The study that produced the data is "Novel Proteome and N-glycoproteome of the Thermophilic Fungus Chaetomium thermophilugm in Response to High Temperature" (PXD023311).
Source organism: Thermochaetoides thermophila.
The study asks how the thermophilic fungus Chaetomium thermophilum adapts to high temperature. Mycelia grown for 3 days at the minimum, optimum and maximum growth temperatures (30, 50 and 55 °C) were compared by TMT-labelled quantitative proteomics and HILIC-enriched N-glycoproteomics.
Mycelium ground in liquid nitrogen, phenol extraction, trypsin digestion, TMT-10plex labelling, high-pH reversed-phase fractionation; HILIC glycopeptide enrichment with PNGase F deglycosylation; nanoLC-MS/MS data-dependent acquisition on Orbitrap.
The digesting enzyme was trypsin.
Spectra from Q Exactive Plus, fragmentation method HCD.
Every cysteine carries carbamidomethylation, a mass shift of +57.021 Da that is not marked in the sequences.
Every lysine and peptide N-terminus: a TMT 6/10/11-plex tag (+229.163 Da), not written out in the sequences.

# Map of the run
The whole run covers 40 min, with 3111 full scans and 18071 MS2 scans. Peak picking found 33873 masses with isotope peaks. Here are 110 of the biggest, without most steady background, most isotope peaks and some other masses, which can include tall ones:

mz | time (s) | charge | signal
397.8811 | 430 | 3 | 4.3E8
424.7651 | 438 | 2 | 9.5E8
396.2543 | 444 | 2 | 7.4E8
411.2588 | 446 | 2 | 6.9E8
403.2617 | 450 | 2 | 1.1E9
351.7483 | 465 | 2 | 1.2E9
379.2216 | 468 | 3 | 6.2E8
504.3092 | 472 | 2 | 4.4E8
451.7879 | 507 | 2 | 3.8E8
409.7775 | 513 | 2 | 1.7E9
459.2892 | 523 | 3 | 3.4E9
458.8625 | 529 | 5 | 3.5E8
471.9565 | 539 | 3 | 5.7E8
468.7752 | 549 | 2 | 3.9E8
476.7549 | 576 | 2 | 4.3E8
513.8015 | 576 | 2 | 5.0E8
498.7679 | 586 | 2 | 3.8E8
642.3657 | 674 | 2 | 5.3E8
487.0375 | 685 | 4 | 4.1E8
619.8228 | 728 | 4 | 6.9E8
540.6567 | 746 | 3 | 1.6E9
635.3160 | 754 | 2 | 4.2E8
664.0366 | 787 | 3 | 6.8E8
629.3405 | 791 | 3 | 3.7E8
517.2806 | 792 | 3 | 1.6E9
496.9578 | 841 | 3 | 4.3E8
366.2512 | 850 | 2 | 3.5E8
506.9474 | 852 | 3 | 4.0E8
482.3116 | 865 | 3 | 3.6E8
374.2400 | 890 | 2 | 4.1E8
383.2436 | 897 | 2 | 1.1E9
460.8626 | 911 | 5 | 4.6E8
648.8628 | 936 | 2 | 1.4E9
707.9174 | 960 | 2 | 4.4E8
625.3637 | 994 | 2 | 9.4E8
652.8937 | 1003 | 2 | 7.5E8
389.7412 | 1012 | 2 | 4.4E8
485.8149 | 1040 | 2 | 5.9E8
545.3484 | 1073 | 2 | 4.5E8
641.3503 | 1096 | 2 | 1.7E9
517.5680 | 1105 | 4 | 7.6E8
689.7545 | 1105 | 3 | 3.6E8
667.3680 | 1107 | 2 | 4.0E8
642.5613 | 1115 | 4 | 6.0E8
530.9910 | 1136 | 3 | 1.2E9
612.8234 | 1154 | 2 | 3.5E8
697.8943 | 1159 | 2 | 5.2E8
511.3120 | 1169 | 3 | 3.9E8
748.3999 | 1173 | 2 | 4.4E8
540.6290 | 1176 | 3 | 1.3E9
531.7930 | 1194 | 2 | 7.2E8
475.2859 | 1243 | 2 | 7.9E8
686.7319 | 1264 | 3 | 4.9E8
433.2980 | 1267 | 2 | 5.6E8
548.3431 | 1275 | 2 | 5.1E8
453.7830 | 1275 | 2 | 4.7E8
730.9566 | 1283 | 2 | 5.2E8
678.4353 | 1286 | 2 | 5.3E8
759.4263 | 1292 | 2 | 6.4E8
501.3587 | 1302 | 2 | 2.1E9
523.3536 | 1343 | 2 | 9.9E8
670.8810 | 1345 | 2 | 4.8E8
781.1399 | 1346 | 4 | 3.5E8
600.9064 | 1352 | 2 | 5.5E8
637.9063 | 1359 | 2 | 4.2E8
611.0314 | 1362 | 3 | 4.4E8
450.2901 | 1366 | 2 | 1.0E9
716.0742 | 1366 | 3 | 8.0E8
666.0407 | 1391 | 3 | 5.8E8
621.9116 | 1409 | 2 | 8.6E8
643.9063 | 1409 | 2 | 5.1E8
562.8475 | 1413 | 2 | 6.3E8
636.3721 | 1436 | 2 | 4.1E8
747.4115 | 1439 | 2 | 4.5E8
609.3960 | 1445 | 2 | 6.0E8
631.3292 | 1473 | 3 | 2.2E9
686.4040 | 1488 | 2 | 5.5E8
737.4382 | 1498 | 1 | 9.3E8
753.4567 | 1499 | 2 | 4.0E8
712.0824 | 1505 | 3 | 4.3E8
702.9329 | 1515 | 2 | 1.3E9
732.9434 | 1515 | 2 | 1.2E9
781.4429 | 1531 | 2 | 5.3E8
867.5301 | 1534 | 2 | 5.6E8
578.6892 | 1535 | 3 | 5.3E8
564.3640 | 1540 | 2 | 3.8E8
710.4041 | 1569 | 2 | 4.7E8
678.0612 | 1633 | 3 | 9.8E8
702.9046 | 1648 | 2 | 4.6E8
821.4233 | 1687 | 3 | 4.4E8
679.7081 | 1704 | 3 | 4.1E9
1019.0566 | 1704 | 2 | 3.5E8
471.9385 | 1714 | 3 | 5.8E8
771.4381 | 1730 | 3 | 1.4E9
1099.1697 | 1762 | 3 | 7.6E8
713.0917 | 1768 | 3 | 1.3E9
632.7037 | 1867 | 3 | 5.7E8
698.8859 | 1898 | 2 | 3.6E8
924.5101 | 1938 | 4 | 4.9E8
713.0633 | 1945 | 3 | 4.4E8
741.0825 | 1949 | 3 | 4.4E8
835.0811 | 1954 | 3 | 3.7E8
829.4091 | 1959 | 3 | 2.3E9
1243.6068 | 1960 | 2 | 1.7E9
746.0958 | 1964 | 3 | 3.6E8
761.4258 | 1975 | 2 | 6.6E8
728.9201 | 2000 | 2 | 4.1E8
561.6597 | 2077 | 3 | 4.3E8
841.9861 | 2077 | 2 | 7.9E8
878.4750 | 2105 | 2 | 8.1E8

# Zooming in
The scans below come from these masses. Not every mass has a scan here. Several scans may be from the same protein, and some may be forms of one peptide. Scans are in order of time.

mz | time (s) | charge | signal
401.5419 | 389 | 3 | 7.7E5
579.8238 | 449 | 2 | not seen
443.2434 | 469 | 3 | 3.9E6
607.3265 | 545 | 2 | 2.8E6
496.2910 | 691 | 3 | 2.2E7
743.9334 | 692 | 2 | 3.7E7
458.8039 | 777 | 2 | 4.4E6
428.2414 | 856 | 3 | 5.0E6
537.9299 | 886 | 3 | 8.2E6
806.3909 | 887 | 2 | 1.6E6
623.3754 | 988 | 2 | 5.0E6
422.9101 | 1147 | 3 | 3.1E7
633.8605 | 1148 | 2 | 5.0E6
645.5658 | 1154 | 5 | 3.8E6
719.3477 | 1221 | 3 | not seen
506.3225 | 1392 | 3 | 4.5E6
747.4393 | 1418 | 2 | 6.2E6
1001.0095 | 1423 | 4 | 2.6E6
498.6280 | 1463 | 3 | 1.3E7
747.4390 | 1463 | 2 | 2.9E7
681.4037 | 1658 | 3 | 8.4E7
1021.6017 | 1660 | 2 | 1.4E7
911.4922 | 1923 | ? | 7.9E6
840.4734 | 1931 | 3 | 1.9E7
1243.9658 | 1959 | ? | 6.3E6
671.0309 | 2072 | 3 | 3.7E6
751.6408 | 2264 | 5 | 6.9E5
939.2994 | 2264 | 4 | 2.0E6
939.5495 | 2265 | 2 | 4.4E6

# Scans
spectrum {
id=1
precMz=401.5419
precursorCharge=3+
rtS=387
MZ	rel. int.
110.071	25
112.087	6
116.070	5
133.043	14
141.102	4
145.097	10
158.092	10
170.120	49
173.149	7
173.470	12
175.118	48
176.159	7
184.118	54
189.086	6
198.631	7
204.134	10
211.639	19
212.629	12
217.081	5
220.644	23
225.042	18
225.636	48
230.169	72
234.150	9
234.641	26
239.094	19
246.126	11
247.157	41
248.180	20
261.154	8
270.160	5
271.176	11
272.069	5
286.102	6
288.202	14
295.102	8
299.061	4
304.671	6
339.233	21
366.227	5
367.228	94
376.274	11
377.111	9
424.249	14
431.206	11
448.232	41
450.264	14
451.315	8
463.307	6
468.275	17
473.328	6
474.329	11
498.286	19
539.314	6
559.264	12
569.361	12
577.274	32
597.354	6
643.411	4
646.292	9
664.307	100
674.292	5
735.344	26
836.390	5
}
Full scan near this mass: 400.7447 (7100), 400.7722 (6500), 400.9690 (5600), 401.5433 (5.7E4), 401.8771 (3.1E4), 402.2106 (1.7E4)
Marked peaks: y1 at 175.118, y2 at 288.202, y3 at 448.232, y4 at 577.274, y5 at 664.307, y6 at 735.344, y7 at 836.390, b1 at 367.228, b1²⁺ at 184.118, b2 at 468.275, b2²⁺ at 234.641, b3 at 539.314, b3²⁺ at 270.160, y1-NH3 at 158.092, y2-NH3 at 271.176, y3-NH3 at 431.206, y4-H2O at 559.264, y5-H2O at 646.292, b2-H2O at 450.264, b2-H2O²⁺ at 225.636, b3-H2O²⁺ at 261.154, b4-H2O²⁺ at 304.671, a1 at 339.233, internal SE-CO at 189.086, internal SE at 217.081, internal SEC at 377.111, Imm-H at 110.071, Imm-R-NH3 at 112.087, Imm-C(cam) at 133.043, cleaved tag at 230.169
ID: HTASECLR (99%)
Source protein: Cytochrome c oxidase assembly protein (CTHT_0013400, G0S1F4, Chaetomium thermophilum)

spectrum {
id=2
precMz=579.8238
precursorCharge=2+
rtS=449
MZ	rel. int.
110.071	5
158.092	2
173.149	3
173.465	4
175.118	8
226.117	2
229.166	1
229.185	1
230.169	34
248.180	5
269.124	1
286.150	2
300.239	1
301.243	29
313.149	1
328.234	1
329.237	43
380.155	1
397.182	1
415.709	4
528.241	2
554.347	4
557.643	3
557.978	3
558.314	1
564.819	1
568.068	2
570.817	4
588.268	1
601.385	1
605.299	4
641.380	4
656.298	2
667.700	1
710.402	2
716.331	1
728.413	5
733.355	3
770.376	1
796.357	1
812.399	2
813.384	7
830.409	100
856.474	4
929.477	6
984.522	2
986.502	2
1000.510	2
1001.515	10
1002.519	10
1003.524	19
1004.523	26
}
Marked peaks: y1 at 175.118, y5 at 605.299, y6 at 733.355, y7 at 830.409, y7²⁺ at 415.709, b1 at 329.237, b3 at 554.347, b4 at 641.380, b5 at 728.413, b6 at 856.474, b7 at 984.522, y1-NH3 at 158.092, y2-NH3 at 286.150, y5-NH3 at 588.268, y6-NH3 at 716.331, y7-H2O at 812.399, y7-NH3 at 813.384, b5-H2O at 710.402, a1 at 301.243, precursor-H2O²⁺ at 570.817, internal PQ at 226.117, internal PQS at 313.149, internal PQSSQ at 528.241, internal PQSSQQ at 656.298, cleaved tag at 230.169
ID: VPQSSQQR (99%)
Source protein: non-specific serine/threonine protein kinase (CTHT_0073340, G0SHT9, Chaetomium thermophilum)

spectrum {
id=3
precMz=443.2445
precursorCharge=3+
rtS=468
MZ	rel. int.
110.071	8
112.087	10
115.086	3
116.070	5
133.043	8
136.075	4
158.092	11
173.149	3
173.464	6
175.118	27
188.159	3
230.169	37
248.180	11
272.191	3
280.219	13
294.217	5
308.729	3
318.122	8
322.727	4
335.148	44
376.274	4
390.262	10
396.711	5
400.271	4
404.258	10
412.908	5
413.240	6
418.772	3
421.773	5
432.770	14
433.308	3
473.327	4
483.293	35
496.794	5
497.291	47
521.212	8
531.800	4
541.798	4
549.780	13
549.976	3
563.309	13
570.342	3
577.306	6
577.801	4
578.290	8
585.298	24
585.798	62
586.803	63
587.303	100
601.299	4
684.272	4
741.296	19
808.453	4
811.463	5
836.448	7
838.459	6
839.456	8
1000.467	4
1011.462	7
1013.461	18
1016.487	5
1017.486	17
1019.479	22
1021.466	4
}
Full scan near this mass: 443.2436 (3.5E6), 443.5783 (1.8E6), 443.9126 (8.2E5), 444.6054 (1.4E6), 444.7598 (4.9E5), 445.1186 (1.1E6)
Marked peaks: y1 at 175.118, y2 at 335.148, y4 at 521.212, y5 at 684.272, y6 at 741.296, b1²⁺ at 294.217, b2²⁺ at 322.727, b3²⁺ at 404.258, b4²⁺ at 432.770, b5²⁺ at 497.291, b6²⁺ at 577.306, y1-NH3 at 158.092, y2-NH3 at 318.122, Imm-R-NH3 at 112.087, Imm-C(cam) at 133.043, Imm-Y at 136.075, cleaved tag at 230.169
ID: KGYGECR (99%)
Source protein: Cytochrome c oxidase assembly protein (CTHT_0013400, G0S1F4, Chaetomium thermophilum)

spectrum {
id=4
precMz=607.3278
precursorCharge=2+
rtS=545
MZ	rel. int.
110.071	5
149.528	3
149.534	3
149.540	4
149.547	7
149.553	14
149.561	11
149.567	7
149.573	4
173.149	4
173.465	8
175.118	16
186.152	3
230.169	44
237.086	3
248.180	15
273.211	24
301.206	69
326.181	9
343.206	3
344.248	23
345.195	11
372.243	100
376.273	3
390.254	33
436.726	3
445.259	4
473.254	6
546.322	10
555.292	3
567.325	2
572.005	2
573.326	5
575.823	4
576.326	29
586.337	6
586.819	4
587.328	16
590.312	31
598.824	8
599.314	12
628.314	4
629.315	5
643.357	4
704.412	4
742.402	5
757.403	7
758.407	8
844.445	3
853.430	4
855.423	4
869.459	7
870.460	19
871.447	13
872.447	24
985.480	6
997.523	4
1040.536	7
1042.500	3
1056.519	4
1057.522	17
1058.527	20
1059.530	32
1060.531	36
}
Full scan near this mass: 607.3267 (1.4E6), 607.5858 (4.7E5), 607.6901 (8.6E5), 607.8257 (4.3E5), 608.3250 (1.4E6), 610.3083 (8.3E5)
Marked peaks: y1 at 175.118, y3 at 343.206, y6 at 628.314, y8 at 869.459, b1 at 345.195, b2 at 473.254, b3 at 586.337, b4 at 643.357, b5 at 757.403, b6 at 871.447, y3-NH3 at 326.181, b6-H2O at 853.430, a2 at 445.259, cleaved tag at 230.169
ID: DQLGNNPAR (90%)
Source protein: non-specific serine/threonine protein kinase (CTHT_0073340, G0SHT9, Chaetomium thermophilum)

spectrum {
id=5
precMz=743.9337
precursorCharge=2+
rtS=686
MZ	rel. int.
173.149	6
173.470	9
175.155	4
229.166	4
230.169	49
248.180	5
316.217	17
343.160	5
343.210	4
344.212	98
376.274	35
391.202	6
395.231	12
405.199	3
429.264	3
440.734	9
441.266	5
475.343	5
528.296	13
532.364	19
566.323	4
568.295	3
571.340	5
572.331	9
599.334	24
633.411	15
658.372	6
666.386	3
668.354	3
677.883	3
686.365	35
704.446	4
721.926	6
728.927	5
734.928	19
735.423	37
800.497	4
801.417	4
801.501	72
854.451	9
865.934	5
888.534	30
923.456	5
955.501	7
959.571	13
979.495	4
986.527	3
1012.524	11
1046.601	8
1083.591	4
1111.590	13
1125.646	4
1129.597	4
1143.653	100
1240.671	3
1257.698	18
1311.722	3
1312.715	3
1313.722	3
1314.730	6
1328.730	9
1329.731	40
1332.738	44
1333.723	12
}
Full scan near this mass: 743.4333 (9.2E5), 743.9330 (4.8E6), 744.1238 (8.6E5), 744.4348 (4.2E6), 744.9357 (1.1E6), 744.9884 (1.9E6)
Marked peaks: y1 at 376.274, y2 at 475.343, y3 at 532.364, y4 at 633.411, y5 at 704.446, y6 at 801.501, y7 at 888.534, y8 at 959.571, y9 at 1046.601, y10 at 1143.653, y10²⁺ at 572.331, b1 at 344.212, b2 at 441.266, b3 at 528.296, b4 at 599.334, b5 at 686.365, b7 at 854.451, b8 at 955.501, b9 at 1012.524, b10 at 1111.590, y10-H2O at 1125.646, b5-H2O at 668.354, a1 at 316.217, a4 at 571.340, a5 at 658.372, a10 at 1083.591, precursor-H2O²⁺ at 734.928, precursor-NH3²⁺ at 735.423, internal PSAS at 343.160, cleaved tag at 230.169
ID: NPSASPATGVK (99%)
Source protein: 2-oxoglutarate dehydrogenase, mitochondrial (CTHT_0001270, G0RZ09, Chaetomium thermophilum)

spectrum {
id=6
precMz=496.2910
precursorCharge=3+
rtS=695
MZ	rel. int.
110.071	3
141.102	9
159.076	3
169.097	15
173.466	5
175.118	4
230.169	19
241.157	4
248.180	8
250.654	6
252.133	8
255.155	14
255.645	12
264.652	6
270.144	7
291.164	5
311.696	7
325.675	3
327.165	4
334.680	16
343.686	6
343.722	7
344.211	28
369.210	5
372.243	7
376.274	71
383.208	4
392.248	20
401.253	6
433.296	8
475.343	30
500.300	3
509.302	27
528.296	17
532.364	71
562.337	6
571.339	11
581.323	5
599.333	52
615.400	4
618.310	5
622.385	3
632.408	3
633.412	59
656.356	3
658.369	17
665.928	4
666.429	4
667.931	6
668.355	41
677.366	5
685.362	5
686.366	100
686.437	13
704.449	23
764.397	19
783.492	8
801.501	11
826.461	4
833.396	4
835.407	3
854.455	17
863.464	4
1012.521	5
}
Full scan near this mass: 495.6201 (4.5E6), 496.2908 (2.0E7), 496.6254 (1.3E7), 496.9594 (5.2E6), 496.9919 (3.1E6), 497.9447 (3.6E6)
Same neutral mass as scan 5, at another charge and at about the same time. The peaks in common include scan 5's b7, b9, y1, y2, y3, y4, y5 and y6.
Marked peaks: y1 at 376.274, y2 at 475.343, y3 at 532.364, y4 at 633.412, y5 at 704.449, y6 at 801.501, y6²⁺ at 401.253, b1 at 344.211, b3 at 528.296, b4 at 599.333, b5 at 686.366, b7 at 854.455, b9 at 1012.521, y4-H2O at 615.400, y5-H2O at 686.437, y5-H2O²⁺ at 343.722, y6-H2O at 783.492, y6-H2O²⁺ at 392.248, b4-H2O at 581.323, b5-H2O at 668.355, a3 at 500.300, a4 at 571.339, a5 at 658.369, a7 at 826.461, internal PA-CO at 141.102, internal SA at 159.076, internal PA at 169.097, internal PAT-H2O at 252.133, internal PAT at 270.144, internal ASPA at 327.165, cleaved tag at 230.169
ID: NPSASPATGVK (99%)
Source protein: 2-oxoglutarate dehydrogenase, mitochondrial (CTHT_0001270, G0RZ09, Chaetomium thermophilum)

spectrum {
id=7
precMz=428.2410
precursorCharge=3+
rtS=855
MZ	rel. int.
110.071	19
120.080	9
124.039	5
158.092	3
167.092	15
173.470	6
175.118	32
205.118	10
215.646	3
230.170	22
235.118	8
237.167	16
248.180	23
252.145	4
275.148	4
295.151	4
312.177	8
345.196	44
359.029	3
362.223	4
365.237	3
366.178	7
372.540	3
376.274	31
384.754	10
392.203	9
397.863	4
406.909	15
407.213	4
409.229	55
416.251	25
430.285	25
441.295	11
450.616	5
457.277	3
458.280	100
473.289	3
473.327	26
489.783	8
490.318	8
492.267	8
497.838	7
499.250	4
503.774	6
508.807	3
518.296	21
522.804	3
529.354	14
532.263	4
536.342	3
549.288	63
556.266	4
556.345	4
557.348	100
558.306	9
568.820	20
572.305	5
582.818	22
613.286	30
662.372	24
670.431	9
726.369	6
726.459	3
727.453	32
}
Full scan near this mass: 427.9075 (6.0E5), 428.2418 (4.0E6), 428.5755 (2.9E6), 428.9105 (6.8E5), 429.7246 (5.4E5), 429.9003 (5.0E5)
Marked peaks: y1 at 175.118, y2 at 312.177, y3 at 409.229, y3²⁺ at 205.118, y4 at 556.266, y5 at 613.286, y6 at 726.369, b1 at 345.196, b2 at 458.280, b3 at 557.348, b4 at 670.431, b5 at 727.453, y1-NH3 at 158.092, y2-NH3 at 295.151, y3-NH3 at 392.203, y4-CH4SO at 492.267, y5-CH4SO at 549.288, y6-CH4SO at 662.372, a2 at 430.285, a3 at 529.354, precursor-CH4SO³⁺ at 406.909, internal PH at 235.118, Imm-H at 110.071, cleaved tag at 230.170
ID: DIVIGM[Oxidation]PHR (99%)
Source protein: 2-oxoglutarate dehydrogenase, mitochondrial (CTHT_0001270, G0RZ09, Chaetomium thermophilum)

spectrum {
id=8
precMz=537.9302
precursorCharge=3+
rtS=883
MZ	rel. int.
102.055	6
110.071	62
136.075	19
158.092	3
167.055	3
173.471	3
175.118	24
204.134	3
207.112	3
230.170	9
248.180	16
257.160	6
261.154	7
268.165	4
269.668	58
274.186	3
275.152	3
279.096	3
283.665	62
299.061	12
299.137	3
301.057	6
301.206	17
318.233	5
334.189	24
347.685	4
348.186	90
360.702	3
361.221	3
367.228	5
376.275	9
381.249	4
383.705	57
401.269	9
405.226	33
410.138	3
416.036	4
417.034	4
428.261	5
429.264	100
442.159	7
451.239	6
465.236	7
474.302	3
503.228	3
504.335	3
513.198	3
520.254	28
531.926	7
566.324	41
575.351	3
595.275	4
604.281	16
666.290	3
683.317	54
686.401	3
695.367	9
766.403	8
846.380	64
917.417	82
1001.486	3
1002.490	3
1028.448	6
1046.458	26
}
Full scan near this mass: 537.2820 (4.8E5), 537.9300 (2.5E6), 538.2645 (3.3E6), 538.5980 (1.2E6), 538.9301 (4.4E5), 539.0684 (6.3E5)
Marked peaks: y1 at 175.118, y2 at 274.186, y3 at 405.226, y4 at 520.254, y5 at 683.317, y6 at 846.380, y7 at 917.417, y8 at 1046.458, b1 at 301.206, b2 at 429.264, b3 at 566.324, b3²⁺ at 283.665, b4 at 695.367, b4²⁺ at 348.186, b5 at 766.403, b5²⁺ at 383.705, b6²⁺ at 465.236, b8²⁺ at 604.281, y1-NH3 at 158.092, y2-NH3 at 257.160, y4-NH3 at 503.228, y5-NH3 at 666.290, y8-H2O at 1028.448, b3-NH3²⁺ at 275.152, b8-H2O²⁺ at 595.275, a2 at 401.269, precursor-H2O³⁺ at 531.926, internal YD at 279.096, internal YDM at 410.138, internal YYD at 442.159, internal AYYD at 513.198, Imm-E at 102.055, Imm-H at 110.071, Imm-Y at 136.075, cleaved tag at 230.170
ID: AQHEAYYDMVR (99%)
Source protein: Uncharacterized protein (CTHT_0003820, G0RZQ7, Chaetomium thermophilum)

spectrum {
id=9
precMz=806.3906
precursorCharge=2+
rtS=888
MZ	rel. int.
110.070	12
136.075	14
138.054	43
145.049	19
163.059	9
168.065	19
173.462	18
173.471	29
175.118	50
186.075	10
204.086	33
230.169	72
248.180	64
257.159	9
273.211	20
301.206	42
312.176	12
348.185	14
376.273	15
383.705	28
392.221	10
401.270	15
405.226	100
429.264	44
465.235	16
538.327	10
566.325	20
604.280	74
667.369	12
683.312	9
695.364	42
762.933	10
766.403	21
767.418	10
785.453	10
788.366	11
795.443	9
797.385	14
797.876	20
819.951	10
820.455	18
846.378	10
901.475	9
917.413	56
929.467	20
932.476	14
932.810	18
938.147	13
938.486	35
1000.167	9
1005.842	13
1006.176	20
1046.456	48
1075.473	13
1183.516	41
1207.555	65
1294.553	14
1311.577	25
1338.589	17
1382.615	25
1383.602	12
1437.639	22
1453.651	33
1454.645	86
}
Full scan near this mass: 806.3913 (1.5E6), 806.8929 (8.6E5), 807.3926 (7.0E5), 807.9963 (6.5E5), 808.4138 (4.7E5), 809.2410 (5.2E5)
The same neutral mass as scan 8, in a different charge state and at about the same time. Shared peaks include that scan's b6²⁺, b8²⁺, y1, y3, y5, y6, y7 and y8.
Marked peaks: y1 at 175.118, y3 at 405.226, y5 at 683.312, y6 at 846.378, y7 at 917.413, y8 at 1046.456, y9 at 1183.516, y10 at 1311.577, b1 at 301.206, b2 at 429.264, b3 at 566.325, b4 at 695.364, b5 at 766.403, b5²⁺ at 383.705, b6 at 929.467, b6²⁺ at 465.235, b8 at 1207.555, b8²⁺ at 604.280, b9 at 1338.589, y2-NH3 at 257.159, y10-NH3 at 1294.553, a1 at 273.211, a2 at 401.270, a3 at 538.327, a4 at 667.369, a6 at 901.475, precursor-H2O²⁺ at 797.385, precursor-NH3²⁺ at 797.876, Imm-H at 110.070, Imm-Y at 136.075, cleaved tag at 230.169
ID: AQHEAYYDMVR (99%)
Source protein: Uncharacterized protein (CTHT_0003820, G0RZQ7, Chaetomium thermophilum)

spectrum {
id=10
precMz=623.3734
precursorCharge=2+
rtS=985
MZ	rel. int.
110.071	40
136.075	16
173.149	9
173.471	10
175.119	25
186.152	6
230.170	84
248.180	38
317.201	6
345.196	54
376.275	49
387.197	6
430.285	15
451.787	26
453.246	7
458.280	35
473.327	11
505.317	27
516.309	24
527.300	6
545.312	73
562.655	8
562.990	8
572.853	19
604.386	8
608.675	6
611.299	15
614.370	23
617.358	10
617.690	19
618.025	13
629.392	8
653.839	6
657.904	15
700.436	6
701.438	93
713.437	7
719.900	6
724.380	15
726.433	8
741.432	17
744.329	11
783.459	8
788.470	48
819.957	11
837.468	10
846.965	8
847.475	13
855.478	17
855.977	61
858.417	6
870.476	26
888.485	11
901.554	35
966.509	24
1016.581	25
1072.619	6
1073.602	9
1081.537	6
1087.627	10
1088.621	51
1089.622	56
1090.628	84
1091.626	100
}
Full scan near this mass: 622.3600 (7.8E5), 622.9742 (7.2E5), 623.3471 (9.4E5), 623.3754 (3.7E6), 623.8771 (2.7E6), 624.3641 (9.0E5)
Marked peaks: y1 at 376.275, y2 at 505.317, y3 at 604.386, y4 at 701.438, y5 at 788.470, y6 at 901.554, b1 at 345.196, b2 at 458.280, b3 at 545.312, b5 at 741.432, b6 at 870.476, b3-H2O at 527.300, a1 at 317.201, a2 at 430.285, a5 at 713.437, precursor-H2O²⁺ at 614.370, cleaved tag at 230.170
ID: DLSPVEK (99%)
Source protein: Ubiquitin carboxyl-terminal hydrolase (CTHT_0056860, G0SCD8, Chaetomium thermophilum)

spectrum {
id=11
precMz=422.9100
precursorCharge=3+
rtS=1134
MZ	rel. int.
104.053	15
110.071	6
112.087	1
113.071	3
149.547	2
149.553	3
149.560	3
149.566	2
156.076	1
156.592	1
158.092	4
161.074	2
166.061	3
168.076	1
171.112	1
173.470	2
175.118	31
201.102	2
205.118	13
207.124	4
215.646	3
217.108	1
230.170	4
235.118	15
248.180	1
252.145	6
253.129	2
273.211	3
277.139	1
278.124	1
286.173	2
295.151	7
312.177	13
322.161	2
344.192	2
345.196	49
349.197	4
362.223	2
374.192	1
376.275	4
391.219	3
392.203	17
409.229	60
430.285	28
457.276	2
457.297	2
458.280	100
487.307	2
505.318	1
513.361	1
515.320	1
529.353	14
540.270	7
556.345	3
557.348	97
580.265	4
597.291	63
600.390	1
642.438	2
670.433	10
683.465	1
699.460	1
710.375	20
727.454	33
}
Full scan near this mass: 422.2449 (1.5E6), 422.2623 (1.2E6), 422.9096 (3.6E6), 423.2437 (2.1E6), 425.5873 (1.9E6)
Against scan 7, the neutral mass is about 15.99 Da lighter. Shared peaks include scan 7's b2, b3, b4, b5, y1, y2, y3 and y3²⁺. Moved by the same mass: that scan's y4 to 540.270, y5 to 597.291, y6 to 710.375.
Marked peaks: y1 at 175.118, y2 at 312.177, y2²⁺ at 156.592, y3 at 409.229, y3²⁺ at 205.118, y4 at 540.270, y5 at 597.291, y6 at 710.375, b1 at 345.196, b2 at 458.280, b3 at 557.348, b4 at 670.433, b5 at 727.454, y1-NH3 at 158.092, y2-NH3 at 295.151, y3-H2O at 391.219, y3-NH3 at 392.203, y5-NH3 at 580.265, a2 at 430.285, a3 at 529.353, a4 at 642.438, a5 at 699.460, internal IG at 171.112, internal PH-CO at 207.124, internal PH at 235.118, Imm-M at 104.053, Imm-H at 110.071, Imm-R-NH3 at 112.087, cleaved tag at 230.170
ID: DIVIGMPHR (99%)
Source protein: 2-oxoglutarate dehydrogenase, mitochondrial (CTHT_0001270, G0RZ09, Chaetomium thermophilum)

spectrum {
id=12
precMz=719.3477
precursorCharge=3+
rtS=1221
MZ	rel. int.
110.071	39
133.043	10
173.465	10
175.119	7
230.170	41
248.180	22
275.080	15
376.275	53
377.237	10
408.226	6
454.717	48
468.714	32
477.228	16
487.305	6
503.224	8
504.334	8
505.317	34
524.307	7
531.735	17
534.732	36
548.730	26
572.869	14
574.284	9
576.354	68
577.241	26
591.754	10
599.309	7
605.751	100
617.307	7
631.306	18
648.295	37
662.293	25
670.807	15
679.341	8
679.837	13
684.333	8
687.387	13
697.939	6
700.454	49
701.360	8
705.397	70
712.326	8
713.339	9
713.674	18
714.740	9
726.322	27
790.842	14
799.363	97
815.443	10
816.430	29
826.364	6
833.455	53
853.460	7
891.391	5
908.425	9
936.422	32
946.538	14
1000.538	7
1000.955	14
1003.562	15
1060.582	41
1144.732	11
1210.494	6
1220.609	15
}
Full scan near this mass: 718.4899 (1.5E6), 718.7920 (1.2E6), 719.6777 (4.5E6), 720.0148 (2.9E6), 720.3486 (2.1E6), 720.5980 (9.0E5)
Marked peaks: y1 at 376.275, y2 at 505.317, y3 at 576.354, y4 at 705.397, y5 at 833.455, y6 at 946.538, y7 at 1003.562, y8 at 1060.582, y9 at 1220.609, y10²⁺ at 679.341, b1 at 377.237, b2 at 524.307, b3 at 684.333, b4 at 799.363, b5 at 936.422, b5²⁺ at 468.714, b6²⁺ at 548.730, b7²⁺ at 577.241, b8 at 1210.494, b8²⁺ at 605.751, b9²⁺ at 662.293, b10²⁺ at 726.322, b11²⁺ at 790.842, b12²⁺ at 826.364, y2-H2O at 487.305, y4-H2O at 687.387, y5-H2O at 815.443, y5-NH3 at 816.430, y5-H2O²⁺ at 408.226, a5 at 908.425, precursor-H2O³⁺ at 713.339, precursor-NH3³⁺ at 713.674, internal CGG at 275.080, Imm-H at 110.071, Imm-C(cam) at 133.043, cleaved tag at 230.170, y10²⁺+i at 679.837
ID: FFCDHCGGLQEAEK (99%)
Source protein: Ubiquitin carboxyl-terminal hydrolase (CTHT_0056860, G0SCD8, Chaetomium thermophilum)

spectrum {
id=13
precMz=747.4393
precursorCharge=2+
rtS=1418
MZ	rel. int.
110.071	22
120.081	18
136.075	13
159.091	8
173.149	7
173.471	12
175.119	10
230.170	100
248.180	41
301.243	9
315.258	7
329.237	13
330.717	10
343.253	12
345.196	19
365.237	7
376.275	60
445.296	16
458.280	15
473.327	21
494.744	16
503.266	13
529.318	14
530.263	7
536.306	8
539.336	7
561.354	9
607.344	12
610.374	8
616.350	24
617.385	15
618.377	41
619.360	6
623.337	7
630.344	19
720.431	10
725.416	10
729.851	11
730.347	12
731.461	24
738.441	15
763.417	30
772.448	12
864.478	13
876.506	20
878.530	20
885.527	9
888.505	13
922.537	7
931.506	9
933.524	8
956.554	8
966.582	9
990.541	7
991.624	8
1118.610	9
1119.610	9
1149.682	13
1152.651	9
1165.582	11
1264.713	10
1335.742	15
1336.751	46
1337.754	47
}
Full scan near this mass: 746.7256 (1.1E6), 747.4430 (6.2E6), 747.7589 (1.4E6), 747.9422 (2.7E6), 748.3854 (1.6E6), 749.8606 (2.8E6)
Marked peaks: y1 at 376.275, y3 at 561.354, y4 at 618.377, y5 at 731.461, y6 at 878.530, y7 at 991.624, y9 at 1149.682, b1 at 345.196, b3 at 503.266, b4 at 616.350, b5 at 763.417, b6 at 876.506, b7 at 933.524, b8 at 990.541, b9 at 1118.610, precursor-H2O²⁺ at 738.441, Imm-F at 120.081, cleaved tag at 230.170, b9+i at 1119.610
ID: N[Deamidated]GTLFLGGQK (99%)
Source protein: T-complex protein 1 subunit alpha (CTHT_0036130, G0S7A2, Chaetomium thermophilum)

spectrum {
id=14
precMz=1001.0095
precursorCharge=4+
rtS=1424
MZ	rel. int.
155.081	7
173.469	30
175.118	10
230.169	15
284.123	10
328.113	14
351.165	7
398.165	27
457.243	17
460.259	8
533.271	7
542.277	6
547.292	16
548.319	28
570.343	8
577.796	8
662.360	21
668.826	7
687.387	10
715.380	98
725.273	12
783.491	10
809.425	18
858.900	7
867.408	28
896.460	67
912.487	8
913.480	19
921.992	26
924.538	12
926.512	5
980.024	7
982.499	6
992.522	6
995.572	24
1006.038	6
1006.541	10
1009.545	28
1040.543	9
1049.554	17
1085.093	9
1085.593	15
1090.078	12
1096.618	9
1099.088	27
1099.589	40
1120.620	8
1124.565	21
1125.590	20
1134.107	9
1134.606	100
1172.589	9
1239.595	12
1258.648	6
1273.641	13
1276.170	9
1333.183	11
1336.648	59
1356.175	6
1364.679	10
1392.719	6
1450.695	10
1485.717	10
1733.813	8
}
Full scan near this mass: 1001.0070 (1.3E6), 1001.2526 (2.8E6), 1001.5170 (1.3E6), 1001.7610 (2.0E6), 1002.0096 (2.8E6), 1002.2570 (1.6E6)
Marked peaks: y1 at 175.118, y4 at 548.319, y5 at 662.360, y6 at 809.425, y7 at 896.460, y8 at 1009.545, y9 at 1124.565, y10 at 1239.595, y11 at 1336.648, y11²⁺ at 668.826, y12 at 1450.695, y15 at 1733.813, y15²⁺ at 867.408, y21²⁺ at 1258.648, y23²⁺ at 1364.679, b2 at 460.259, b3 at 547.292, b5 at 715.380, b7 at 913.480, b10 at 1172.589, b11 at 1273.641, b13 at 1485.717, b14²⁺ at 921.992, b16²⁺ at 1006.038, b17²⁺ at 1049.554, b18²⁺ at 1099.088, b19²⁺ at 1134.606, b22²⁺ at 1276.170, b23²⁺ at 1333.183, y8-NH3 at 992.522, y15-NH3²⁺ at 858.900, y23-NH3²⁺ at 1356.175, b8-H2O at 982.499, b17-H2O²⁺ at 1040.543, b18-H2O²⁺ at 1090.078, a5 at 687.387, internal PG at 155.081, internal PGE at 284.123, internal PDD at 328.113, internal PGEN at 398.165, internal PDK at 570.343, cleaved tag at 230.169, b16²⁺+i at 1006.541, b18²⁺+i at 1099.589
ID: TESPAPTSTATPDKPASVAPGENPDDISFNPYIR (99%)
Source protein: YAG7-like dimerisation domain-containing protein (CTHT_0006480, G0RYF2, Chaetomium thermophilum)

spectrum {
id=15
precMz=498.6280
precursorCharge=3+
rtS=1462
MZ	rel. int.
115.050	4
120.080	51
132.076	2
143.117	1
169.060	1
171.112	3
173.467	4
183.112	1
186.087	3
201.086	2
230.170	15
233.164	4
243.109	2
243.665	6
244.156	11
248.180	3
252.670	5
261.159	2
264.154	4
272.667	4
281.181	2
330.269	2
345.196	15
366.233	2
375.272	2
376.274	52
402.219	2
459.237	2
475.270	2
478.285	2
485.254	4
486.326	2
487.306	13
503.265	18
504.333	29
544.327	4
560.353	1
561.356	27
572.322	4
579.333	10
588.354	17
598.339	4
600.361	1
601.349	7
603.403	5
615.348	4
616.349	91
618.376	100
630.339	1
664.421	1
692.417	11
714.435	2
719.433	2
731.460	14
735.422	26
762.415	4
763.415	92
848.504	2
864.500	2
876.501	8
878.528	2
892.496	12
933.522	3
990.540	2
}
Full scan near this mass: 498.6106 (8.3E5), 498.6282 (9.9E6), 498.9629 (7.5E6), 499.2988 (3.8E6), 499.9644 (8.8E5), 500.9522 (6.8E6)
Same neutral mass as scan 13, in a different charge state. Shared peaks include scan 13's b6, b7, b8, y1, y3, y4, y5 and y6.
Marked peaks: y1 at 376.274, y2 at 504.333, y2²⁺ at 252.670, y3 at 561.356, y3²⁺ at 281.181, y4 at 618.376, y5 at 731.460, y5²⁺ at 366.233, y6 at 878.528, b1 at 345.196, b2 at 402.219, b3 at 503.265, b4 at 616.349, b5 at 763.415, b6 at 876.501, b7 at 933.522, b8 at 990.540, y2-H2O at 486.326, y2-NH3 at 487.306, y2-NH3²⁺ at 244.156, y3-NH3 at 544.327, y3-NH3²⁺ at 272.667, y4-H2O at 600.361, y4-NH3 at 601.349, y5-NH3 at 714.435, b3-H2O at 485.254, b4-H2O at 598.339, a3 at 475.270, a4 at 588.354, a5 at 735.422, a6 at 848.504, internal GG at 115.050, internal LG-CO at 143.117, internal LG at 171.112, internal GQ at 186.087, internal LF-CO at 233.164, internal GGQ at 243.109, internal LF at 261.159, Imm-F at 120.080, cleaved tag at 230.170
ID: N[Deamidated]GTLFLGGQK (99%)
Source protein: T-complex protein 1 subunit alpha (CTHT_0036130, G0S7A2, Chaetomium thermophilum)

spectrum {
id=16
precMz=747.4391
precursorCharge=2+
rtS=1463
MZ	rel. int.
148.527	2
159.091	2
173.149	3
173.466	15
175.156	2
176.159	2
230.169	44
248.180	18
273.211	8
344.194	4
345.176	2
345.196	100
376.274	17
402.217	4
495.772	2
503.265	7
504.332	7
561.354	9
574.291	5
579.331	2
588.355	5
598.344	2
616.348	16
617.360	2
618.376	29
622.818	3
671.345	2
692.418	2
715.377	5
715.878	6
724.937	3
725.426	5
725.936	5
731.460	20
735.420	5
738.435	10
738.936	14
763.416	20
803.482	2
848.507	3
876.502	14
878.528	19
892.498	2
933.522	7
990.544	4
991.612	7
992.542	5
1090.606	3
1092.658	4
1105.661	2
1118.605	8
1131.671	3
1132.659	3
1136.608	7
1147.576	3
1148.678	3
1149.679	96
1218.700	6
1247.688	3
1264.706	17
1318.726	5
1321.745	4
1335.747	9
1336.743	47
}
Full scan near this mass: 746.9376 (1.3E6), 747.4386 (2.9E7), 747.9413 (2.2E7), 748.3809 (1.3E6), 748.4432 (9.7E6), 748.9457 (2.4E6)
Same precursor as scan 13. Shared peaks include that scan's b9, y1, y3, y4, y5, y6, y7 and y9.
Marked peaks: y1 at 376.274, y2 at 504.332, y3 at 561.354, y4 at 618.376, y5 at 731.460, y6 at 878.528, y7 at 991.612, y8 at 1092.658, y9 at 1149.679, b1 at 345.196, b2 at 402.217, b3 at 503.265, b4 at 616.348, b5 at 763.416, b6 at 876.502, b7 at 933.522, b8 at 990.544, b9 at 1118.605, y9-H2O at 1131.671, y9-NH3 at 1132.659, b4-H2O at 598.344, a4 at 588.355, a5 at 735.420, a6 at 848.507, a9 at 1090.606, precursor-H2O²⁺ at 738.435, cleaved tag at 230.169, precursor-H2O²⁺+i at 738.936
ID: N[Deamidated]GTLFLGGQK (99%)
Source protein: T-complex protein 1 subunit alpha (CTHT_0036130, G0S7A2, Chaetomium thermophilum)

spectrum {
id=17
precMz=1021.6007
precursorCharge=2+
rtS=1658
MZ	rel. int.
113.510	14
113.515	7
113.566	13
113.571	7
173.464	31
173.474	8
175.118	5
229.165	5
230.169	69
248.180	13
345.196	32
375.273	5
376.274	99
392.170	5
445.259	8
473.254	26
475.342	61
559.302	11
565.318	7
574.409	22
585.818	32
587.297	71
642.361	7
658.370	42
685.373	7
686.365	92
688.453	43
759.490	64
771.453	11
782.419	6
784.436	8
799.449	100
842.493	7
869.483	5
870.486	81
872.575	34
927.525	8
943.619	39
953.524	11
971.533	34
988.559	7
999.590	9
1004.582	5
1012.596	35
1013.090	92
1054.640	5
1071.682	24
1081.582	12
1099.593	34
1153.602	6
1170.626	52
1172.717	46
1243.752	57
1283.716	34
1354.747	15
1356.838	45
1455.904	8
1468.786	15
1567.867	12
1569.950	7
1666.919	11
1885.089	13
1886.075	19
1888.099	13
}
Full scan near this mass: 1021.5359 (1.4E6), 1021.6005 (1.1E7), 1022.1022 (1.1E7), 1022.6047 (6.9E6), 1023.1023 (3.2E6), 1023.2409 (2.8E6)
Marked peaks: y1 at 376.274, y2 at 475.342, y3 at 574.409, y4 at 688.453, y5 at 759.490, y6 at 872.575, y7 at 943.619, y9 at 1172.717, y10 at 1243.752, y11 at 1356.838, y12 at 1455.904, y13 at 1569.950, b1 at 345.196, b2 at 473.254, b3 at 587.297, b4 at 686.365, b5 at 799.449, b6 at 870.486, b7 at 971.533, b8 at 1099.593, b9 at 1170.626, b10 at 1283.716, b11 at 1354.747, b12 at 1468.786, b13 at 1567.867, b14 at 1666.919, y8-NH3 at 1054.640, b5-NH3 at 782.419, b7-H2O at 953.524, b8-H2O at 1081.582, b9-NH3 at 1153.602, a2 at 445.259, a3 at 559.302, a4 at 658.370, a5 at 771.453, a6 at 842.493, precursor-H2O²⁺ at 1012.596, precursor-NH3²⁺ at 1013.090, cleaved tag at 230.169
ID: DQNVLATQAIANVVK (99%)
Source protein: T-complex protein 1 subunit alpha (CTHT_0036130, G0S7A2, Chaetomium thermophilum)

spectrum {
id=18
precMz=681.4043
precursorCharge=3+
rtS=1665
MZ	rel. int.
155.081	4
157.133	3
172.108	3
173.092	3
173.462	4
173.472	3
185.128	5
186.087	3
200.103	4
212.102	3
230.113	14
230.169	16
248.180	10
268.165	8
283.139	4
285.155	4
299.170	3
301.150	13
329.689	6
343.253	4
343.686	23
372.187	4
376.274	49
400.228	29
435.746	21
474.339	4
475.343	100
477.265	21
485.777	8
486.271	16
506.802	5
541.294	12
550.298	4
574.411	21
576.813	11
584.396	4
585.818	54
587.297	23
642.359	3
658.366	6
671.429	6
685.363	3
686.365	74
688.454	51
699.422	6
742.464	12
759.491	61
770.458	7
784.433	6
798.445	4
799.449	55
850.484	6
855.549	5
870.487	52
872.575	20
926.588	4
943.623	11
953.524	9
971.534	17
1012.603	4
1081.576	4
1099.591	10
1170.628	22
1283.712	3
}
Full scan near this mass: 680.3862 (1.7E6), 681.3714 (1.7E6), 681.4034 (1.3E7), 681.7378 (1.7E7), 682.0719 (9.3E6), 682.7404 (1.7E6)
Same neutral mass as scan 17, at another charge and at about the same time. Shared peaks include that scan's b9, b10, y1, y2, y3, y4, y5 and y6.
Marked peaks: y1 at 376.274, y2 at 475.343, y3 at 574.411, y4 at 688.454, y5 at 759.491, y6 at 872.575, b3 at 587.297, b4 at 686.365, b5 at 799.449, b6 at 870.487, b7 at 971.534, b8 at 1099.591, b9 at 1170.628, b10 at 1283.712, y4-NH3 at 671.429, y5-NH3 at 742.464, y6-NH3 at 855.549, y7-NH3 at 926.588, b7-H2O at 953.524, b8-H2O at 1081.576, a4 at 658.366, internal AT-H2O at 155.081, internal LA-CO at 157.133, internal QA-CO at 172.108, internal AT at 173.092, internal LA at 185.128, internal AN at 186.087, internal QA at 200.103, internal TQ-H2O at 212.102, internal TQ at 230.113, internal ATQ-H2O at 283.139, internal ANV at 285.155, internal IAN at 299.170, internal ATQ at 301.150, internal ATQA at 372.187, cleaved tag at 230.169
ID: DQNVLATQAIANVVK (99%)
Source protein: T-complex protein 1 subunit alpha (CTHT_0036130, G0S7A2, Chaetomium thermophilum)

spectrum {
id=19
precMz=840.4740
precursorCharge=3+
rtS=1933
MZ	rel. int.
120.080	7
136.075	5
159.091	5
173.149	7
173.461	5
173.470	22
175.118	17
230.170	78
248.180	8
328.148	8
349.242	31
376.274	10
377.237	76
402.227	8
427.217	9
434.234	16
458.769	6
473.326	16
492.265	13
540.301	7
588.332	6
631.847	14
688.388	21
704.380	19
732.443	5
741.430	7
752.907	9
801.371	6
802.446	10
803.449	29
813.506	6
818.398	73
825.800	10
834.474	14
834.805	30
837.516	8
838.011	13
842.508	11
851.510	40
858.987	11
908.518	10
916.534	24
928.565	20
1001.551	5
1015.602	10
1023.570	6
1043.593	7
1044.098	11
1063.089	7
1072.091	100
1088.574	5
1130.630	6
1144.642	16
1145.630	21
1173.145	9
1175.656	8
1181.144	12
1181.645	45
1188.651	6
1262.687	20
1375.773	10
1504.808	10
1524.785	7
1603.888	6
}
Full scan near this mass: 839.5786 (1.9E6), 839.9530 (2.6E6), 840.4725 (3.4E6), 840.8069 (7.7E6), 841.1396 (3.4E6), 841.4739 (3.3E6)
Marked peaks: y1 at 175.118, y4 at 434.234, y8 at 818.398, y9 at 1175.656, y9²⁺ at 588.332, y10 at 1262.687, y10²⁺ at 631.847, y11 at 1375.773, y11²⁺ at 688.388, y12 at 1504.808, y12²⁺ at 752.907, y13 at 1603.888, y13²⁺ at 802.446, y14²⁺ at 858.987, y15²⁺ at 908.518, y17²⁺ at 1023.570, y18²⁺ at 1072.091, b1 at 377.237, b4 at 704.380, b5 at 803.449, b6 at 916.534, b7 at 1015.602, b8 at 1144.642, b11²⁺ at 851.510, b15²⁺ at 1043.593, b18²⁺ at 1173.145, y8-NH3 at 801.371, y18-H2O²⁺ at 1063.089, b11-H2O²⁺ at 842.508, a1 at 349.242, precursor-H2O³⁺ at 834.474, precursor-NH3³⁺ at 834.805, internal PTE at 328.148, internal PTEV at 427.217, internal PTEVL at 540.301, Imm-F at 120.080, cleaved tag at 230.170, b15²⁺+i at 1044.098
ID: FPTEVLVELSKPASEATSR (99%)
Source protein: CTLH domain-containing protein (CTHT_0061820, G0SFF1, Chaetomium thermophilum)

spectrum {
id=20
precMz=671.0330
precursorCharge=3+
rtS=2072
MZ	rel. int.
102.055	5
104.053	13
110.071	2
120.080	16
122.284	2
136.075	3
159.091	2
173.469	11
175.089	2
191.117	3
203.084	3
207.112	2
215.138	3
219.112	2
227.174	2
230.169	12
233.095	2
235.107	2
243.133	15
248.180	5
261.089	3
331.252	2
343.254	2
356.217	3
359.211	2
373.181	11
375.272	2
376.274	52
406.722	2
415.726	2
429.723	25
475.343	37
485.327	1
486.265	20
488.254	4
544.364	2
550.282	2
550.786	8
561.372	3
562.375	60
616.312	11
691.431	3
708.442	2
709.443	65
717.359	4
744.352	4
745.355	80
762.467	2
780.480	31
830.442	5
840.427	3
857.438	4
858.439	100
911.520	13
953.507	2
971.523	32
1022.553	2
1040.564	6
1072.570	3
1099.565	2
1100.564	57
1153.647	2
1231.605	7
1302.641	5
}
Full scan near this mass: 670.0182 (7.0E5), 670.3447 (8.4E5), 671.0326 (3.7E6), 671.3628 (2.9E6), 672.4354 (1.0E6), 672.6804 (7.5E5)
Marked peaks: y1 at 376.274, y2 at 475.343, y3 at 562.375, y4 at 709.443, y5 at 780.480, y6 at 911.520, y7 at 1040.564, y8 at 1153.647, b1 at 359.211, b2 at 488.254, b3 at 616.312, b4 at 745.355, b5 at 858.439, b6 at 971.523, b7 at 1100.564, b8 at 1231.605, b9 at 1302.641, y3-H2O at 544.364, y4-H2O at 691.431, y5-H2O at 762.467, y7-H2O at 1022.553, b5-H2O at 840.427, b6-H2O at 953.507, a4 at 717.359, a5 at 830.442, a7 at 1072.570, internal MA-CO at 175.089, internal AF-CO at 191.117, internal MA at 203.084, internal FS-CO at 207.112, internal EL-CO at 215.138, internal AF at 219.112, internal LL at 227.174, internal EM-CO at 233.095, internal FS at 235.107, internal EL at 243.133, internal EM at 261.089, internal ELL at 356.217, Imm-E at 102.055, Imm-M at 104.053, Imm-F at 120.080, cleaved tag at 230.169
ID: EEQELLEMAFSVK (99%)
Source protein: 2-oxoglutarate dehydrogenase, mitochondrial (CTHT_0001270, G0RZ09, Chaetomium thermophilum)

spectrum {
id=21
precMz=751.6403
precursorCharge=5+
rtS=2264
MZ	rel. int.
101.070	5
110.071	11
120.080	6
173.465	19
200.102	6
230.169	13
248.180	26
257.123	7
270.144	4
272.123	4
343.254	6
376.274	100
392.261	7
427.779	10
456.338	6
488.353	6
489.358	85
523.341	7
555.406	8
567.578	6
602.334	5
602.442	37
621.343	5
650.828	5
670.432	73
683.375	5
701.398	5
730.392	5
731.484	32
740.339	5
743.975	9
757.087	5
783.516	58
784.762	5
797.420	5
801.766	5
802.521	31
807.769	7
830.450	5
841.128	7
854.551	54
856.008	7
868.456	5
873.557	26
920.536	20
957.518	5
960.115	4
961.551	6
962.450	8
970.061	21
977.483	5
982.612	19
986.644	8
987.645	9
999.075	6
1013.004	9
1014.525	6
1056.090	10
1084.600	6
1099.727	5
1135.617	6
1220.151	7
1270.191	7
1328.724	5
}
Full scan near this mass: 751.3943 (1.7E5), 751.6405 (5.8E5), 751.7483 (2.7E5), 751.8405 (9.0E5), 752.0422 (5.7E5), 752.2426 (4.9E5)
Marked peaks: y1 at 376.274, y2 at 489.358, y3 at 602.442, y4 at 731.484, y5 at 802.521, y6 at 873.557, y7 at 986.644, y8 at 1099.727, b1 at 343.254, b2 at 456.338, b3 at 555.406, b4 at 670.432, b5 at 783.516, b6 at 854.551, b7 at 982.612, b11²⁺ at 856.008, b12²⁺ at 920.536, b13²⁺ at 970.061, b15²⁺ at 1056.090, b16²⁺ at 1084.600, b13-NH3²⁺ at 961.551, b19-H2O²⁺ at 1220.151, b20-NH3²⁺ at 1270.191, internal AQ at 200.102, internal QQ at 257.123, internal VGD at 272.123, internal DKE at 602.334, internal DKEV at 701.398, internal QDKE at 730.392, Imm-Q at 101.070, cleaved tag at 230.169, y7+i at 987.645
ID: ILVDLAQQQDKEVGDGTTSVVLIAAELLK (99%)
Source protein: T-complex protein 1 subunit alpha (CTHT_0036130, G0S7A2, Chaetomium thermophilum)

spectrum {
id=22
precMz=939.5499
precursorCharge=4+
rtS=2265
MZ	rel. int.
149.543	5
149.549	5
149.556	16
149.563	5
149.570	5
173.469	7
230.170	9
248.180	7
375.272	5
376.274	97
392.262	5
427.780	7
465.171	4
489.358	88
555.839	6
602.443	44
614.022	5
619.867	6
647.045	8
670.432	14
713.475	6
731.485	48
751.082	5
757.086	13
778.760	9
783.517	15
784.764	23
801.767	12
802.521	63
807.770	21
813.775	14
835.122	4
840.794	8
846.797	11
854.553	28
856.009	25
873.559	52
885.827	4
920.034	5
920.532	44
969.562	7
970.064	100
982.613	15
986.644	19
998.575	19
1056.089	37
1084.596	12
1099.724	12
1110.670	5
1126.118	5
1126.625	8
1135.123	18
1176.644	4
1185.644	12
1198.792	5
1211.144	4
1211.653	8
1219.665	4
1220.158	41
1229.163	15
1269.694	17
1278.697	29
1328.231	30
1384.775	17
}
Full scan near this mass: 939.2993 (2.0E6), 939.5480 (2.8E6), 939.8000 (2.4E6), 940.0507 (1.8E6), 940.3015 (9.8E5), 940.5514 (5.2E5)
Marked peaks: y1 at 376.274, y2 at 489.358, y3 at 602.443, y4 at 731.485, y5 at 802.521, y6 at 873.559, y7 at 986.644, y8 at 1099.724, y9 at 1198.792, b4 at 670.432, b5 at 783.517, b6 at 854.553, b7 at 982.613, b8 at 1110.670, b11²⁺ at 856.009, b12²⁺ at 920.532, b13²⁺ at 970.064, b14²⁺ at 998.575, b15²⁺ at 1056.089, b16²⁺ at 1084.596, b17²⁺ at 1135.123, b18²⁺ at 1185.644, b19²⁺ at 1229.163, b20²⁺ at 1278.697, b21²⁺ at 1328.231, b22²⁺ at 1384.775, y4-H2O at 713.475, b17-H2O²⁺ at 1126.118, b18-H2O²⁺ at 1176.644, b19-H2O²⁺ at 1220.158, b20-H2O²⁺ at 1269.694, cleaved tag at 230.170, b17-H2O²⁺+i at 1126.625
ID: ILVDLAQQQDKEVGDGTTSVVLIAAELLK selected as M+1 (99%)
Source protein: T-complex protein 1 subunit alpha (CTHT_0036130, G0S7A2, Chaetomium thermophilum)

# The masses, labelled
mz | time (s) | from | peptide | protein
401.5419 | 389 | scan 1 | HTASECLR | Cytochrome c oxidase assembly protein (G0S1F4)
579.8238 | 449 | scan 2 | VPQSSQQR | non-specific serine/threonine protein kinase (G0SHT9)
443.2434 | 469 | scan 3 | KGYGECR | Cytochrome c oxidase assembly protein (G0S1F4)
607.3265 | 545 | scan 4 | DQLGNNPAR | non-specific serine/threonine protein kinase (G0SHT9)
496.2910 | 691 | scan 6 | NPSASPATGVK | 2-oxoglutarate dehydrogenase, mitochondrial (G0RZ09)
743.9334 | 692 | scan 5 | NPSASPATGVK | 2-oxoglutarate dehydrogenase, mitochondrial (G0RZ09)
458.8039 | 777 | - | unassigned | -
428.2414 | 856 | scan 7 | DIVIGM[Oxidation]PHR | 2-oxoglutarate dehydrogenase, mitochondrial (G0RZ09)
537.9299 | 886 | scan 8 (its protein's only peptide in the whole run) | AQHEAYYDMVR | Uncharacterized protein (G0RZQ7) (rests on one peptide)
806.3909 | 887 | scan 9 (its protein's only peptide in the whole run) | AQHEAYYDMVR | Uncharacterized protein (G0RZQ7) (rests on one peptide)
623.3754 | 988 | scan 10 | DLSPVEK | Ubiquitin carboxyl-terminal hydrolase (G0SCD8)
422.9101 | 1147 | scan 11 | DIVIGMPHR | 2-oxoglutarate dehydrogenase, mitochondrial (G0RZ09)
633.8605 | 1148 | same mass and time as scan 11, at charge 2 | DIVIGMPHR | 2-oxoglutarate dehydrogenase, mitochondrial (G0RZ09)
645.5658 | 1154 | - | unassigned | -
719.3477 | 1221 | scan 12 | FFCDHCGGLQEAEK | Ubiquitin carboxyl-terminal hydrolase (G0SCD8)
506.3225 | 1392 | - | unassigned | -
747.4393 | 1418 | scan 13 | N[Deamidated]GTLFLGGQK | T-complex protein 1 subunit alpha (G0S7A2)
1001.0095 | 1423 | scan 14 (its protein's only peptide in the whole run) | TESPAPTSTATPDKPASVAPGENPDDISFNPYIR | YAG7-like dimerisation domain-containing protein (G0RYF2) (rests on one peptide)
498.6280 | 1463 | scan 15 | N[Deamidated]GTLFLGGQK | T-complex protein 1 subunit alpha (G0S7A2)
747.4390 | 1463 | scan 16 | N[Deamidated]GTLFLGGQK | T-complex protein 1 subunit alpha (G0S7A2)
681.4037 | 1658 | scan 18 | DQNVLATQAIANVVK | T-complex protein 1 subunit alpha (G0S7A2)
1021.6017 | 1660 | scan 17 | DQNVLATQAIANVVK | T-complex protein 1 subunit alpha (G0S7A2)
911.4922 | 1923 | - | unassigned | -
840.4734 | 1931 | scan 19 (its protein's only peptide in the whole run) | FPTEVLVELSKPASEATSR | CTLH domain-containing protein (G0SFF1) (rests on one peptide)
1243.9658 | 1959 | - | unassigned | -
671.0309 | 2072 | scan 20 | EEQELLEMAFSVK | 2-oxoglutarate dehydrogenase, mitochondrial (G0RZ09)
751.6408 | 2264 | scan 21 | ILVDLAQQQDKEVGDGTTSVVLIAAELLK | T-complex protein 1 subunit alpha (G0S7A2)
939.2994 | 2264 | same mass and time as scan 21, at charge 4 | ILVDLAQQQDKEVGDGTTSVVLIAAELLK | T-complex protein 1 subunit alpha (G0S7A2)
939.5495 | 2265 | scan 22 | ILVDLAQQQDKEVGDGTTSVVLIAAELLK selected as M+1 | T-complex protein 1 subunit alpha (G0S7A2)

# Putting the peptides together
- Scans 1 and 3: 2 peptides of Cytochrome c oxidase assembly protein (CTHT_0013400, G0S1F4, Chaetomium thermophilum). These scans cover residues 27-34 and 50-56 of its 131 residues.
- Scans 2 and 4: 2 peptides of non-specific serine/threonine protein kinase (CTHT_0073340, G0SHT9, Chaetomium thermophilum). These scans cover residues 228-236 and 621-628 of its 1063 residues.
- Scans 5, 6, 7, 11 and 20: 3 peptides of 2-oxoglutarate dehydrogenase, mitochondrial (CTHT_0001270, G0RZ09, Chaetomium thermophilum). These scans cover residues 318-326, 1007-1017 and 1023-1035 of its 1042 residues.
- Scans 10 and 12: 2 peptides of Ubiquitin carboxyl-terminal hydrolase (CTHT_0056860, G0SCD8, Chaetomium thermophilum). These scans cover residues 34-40 and 336-349 of its 926 residues.
- Scans 13, 15, 16, 17, 18, 21 and 22: 3 peptides of T-complex protein 1 subunit alpha (CTHT_0036130, G0S7A2, Chaetomium thermophilum). These scans cover residues 10-19, 27-41 and 82-110 of its 566 residues.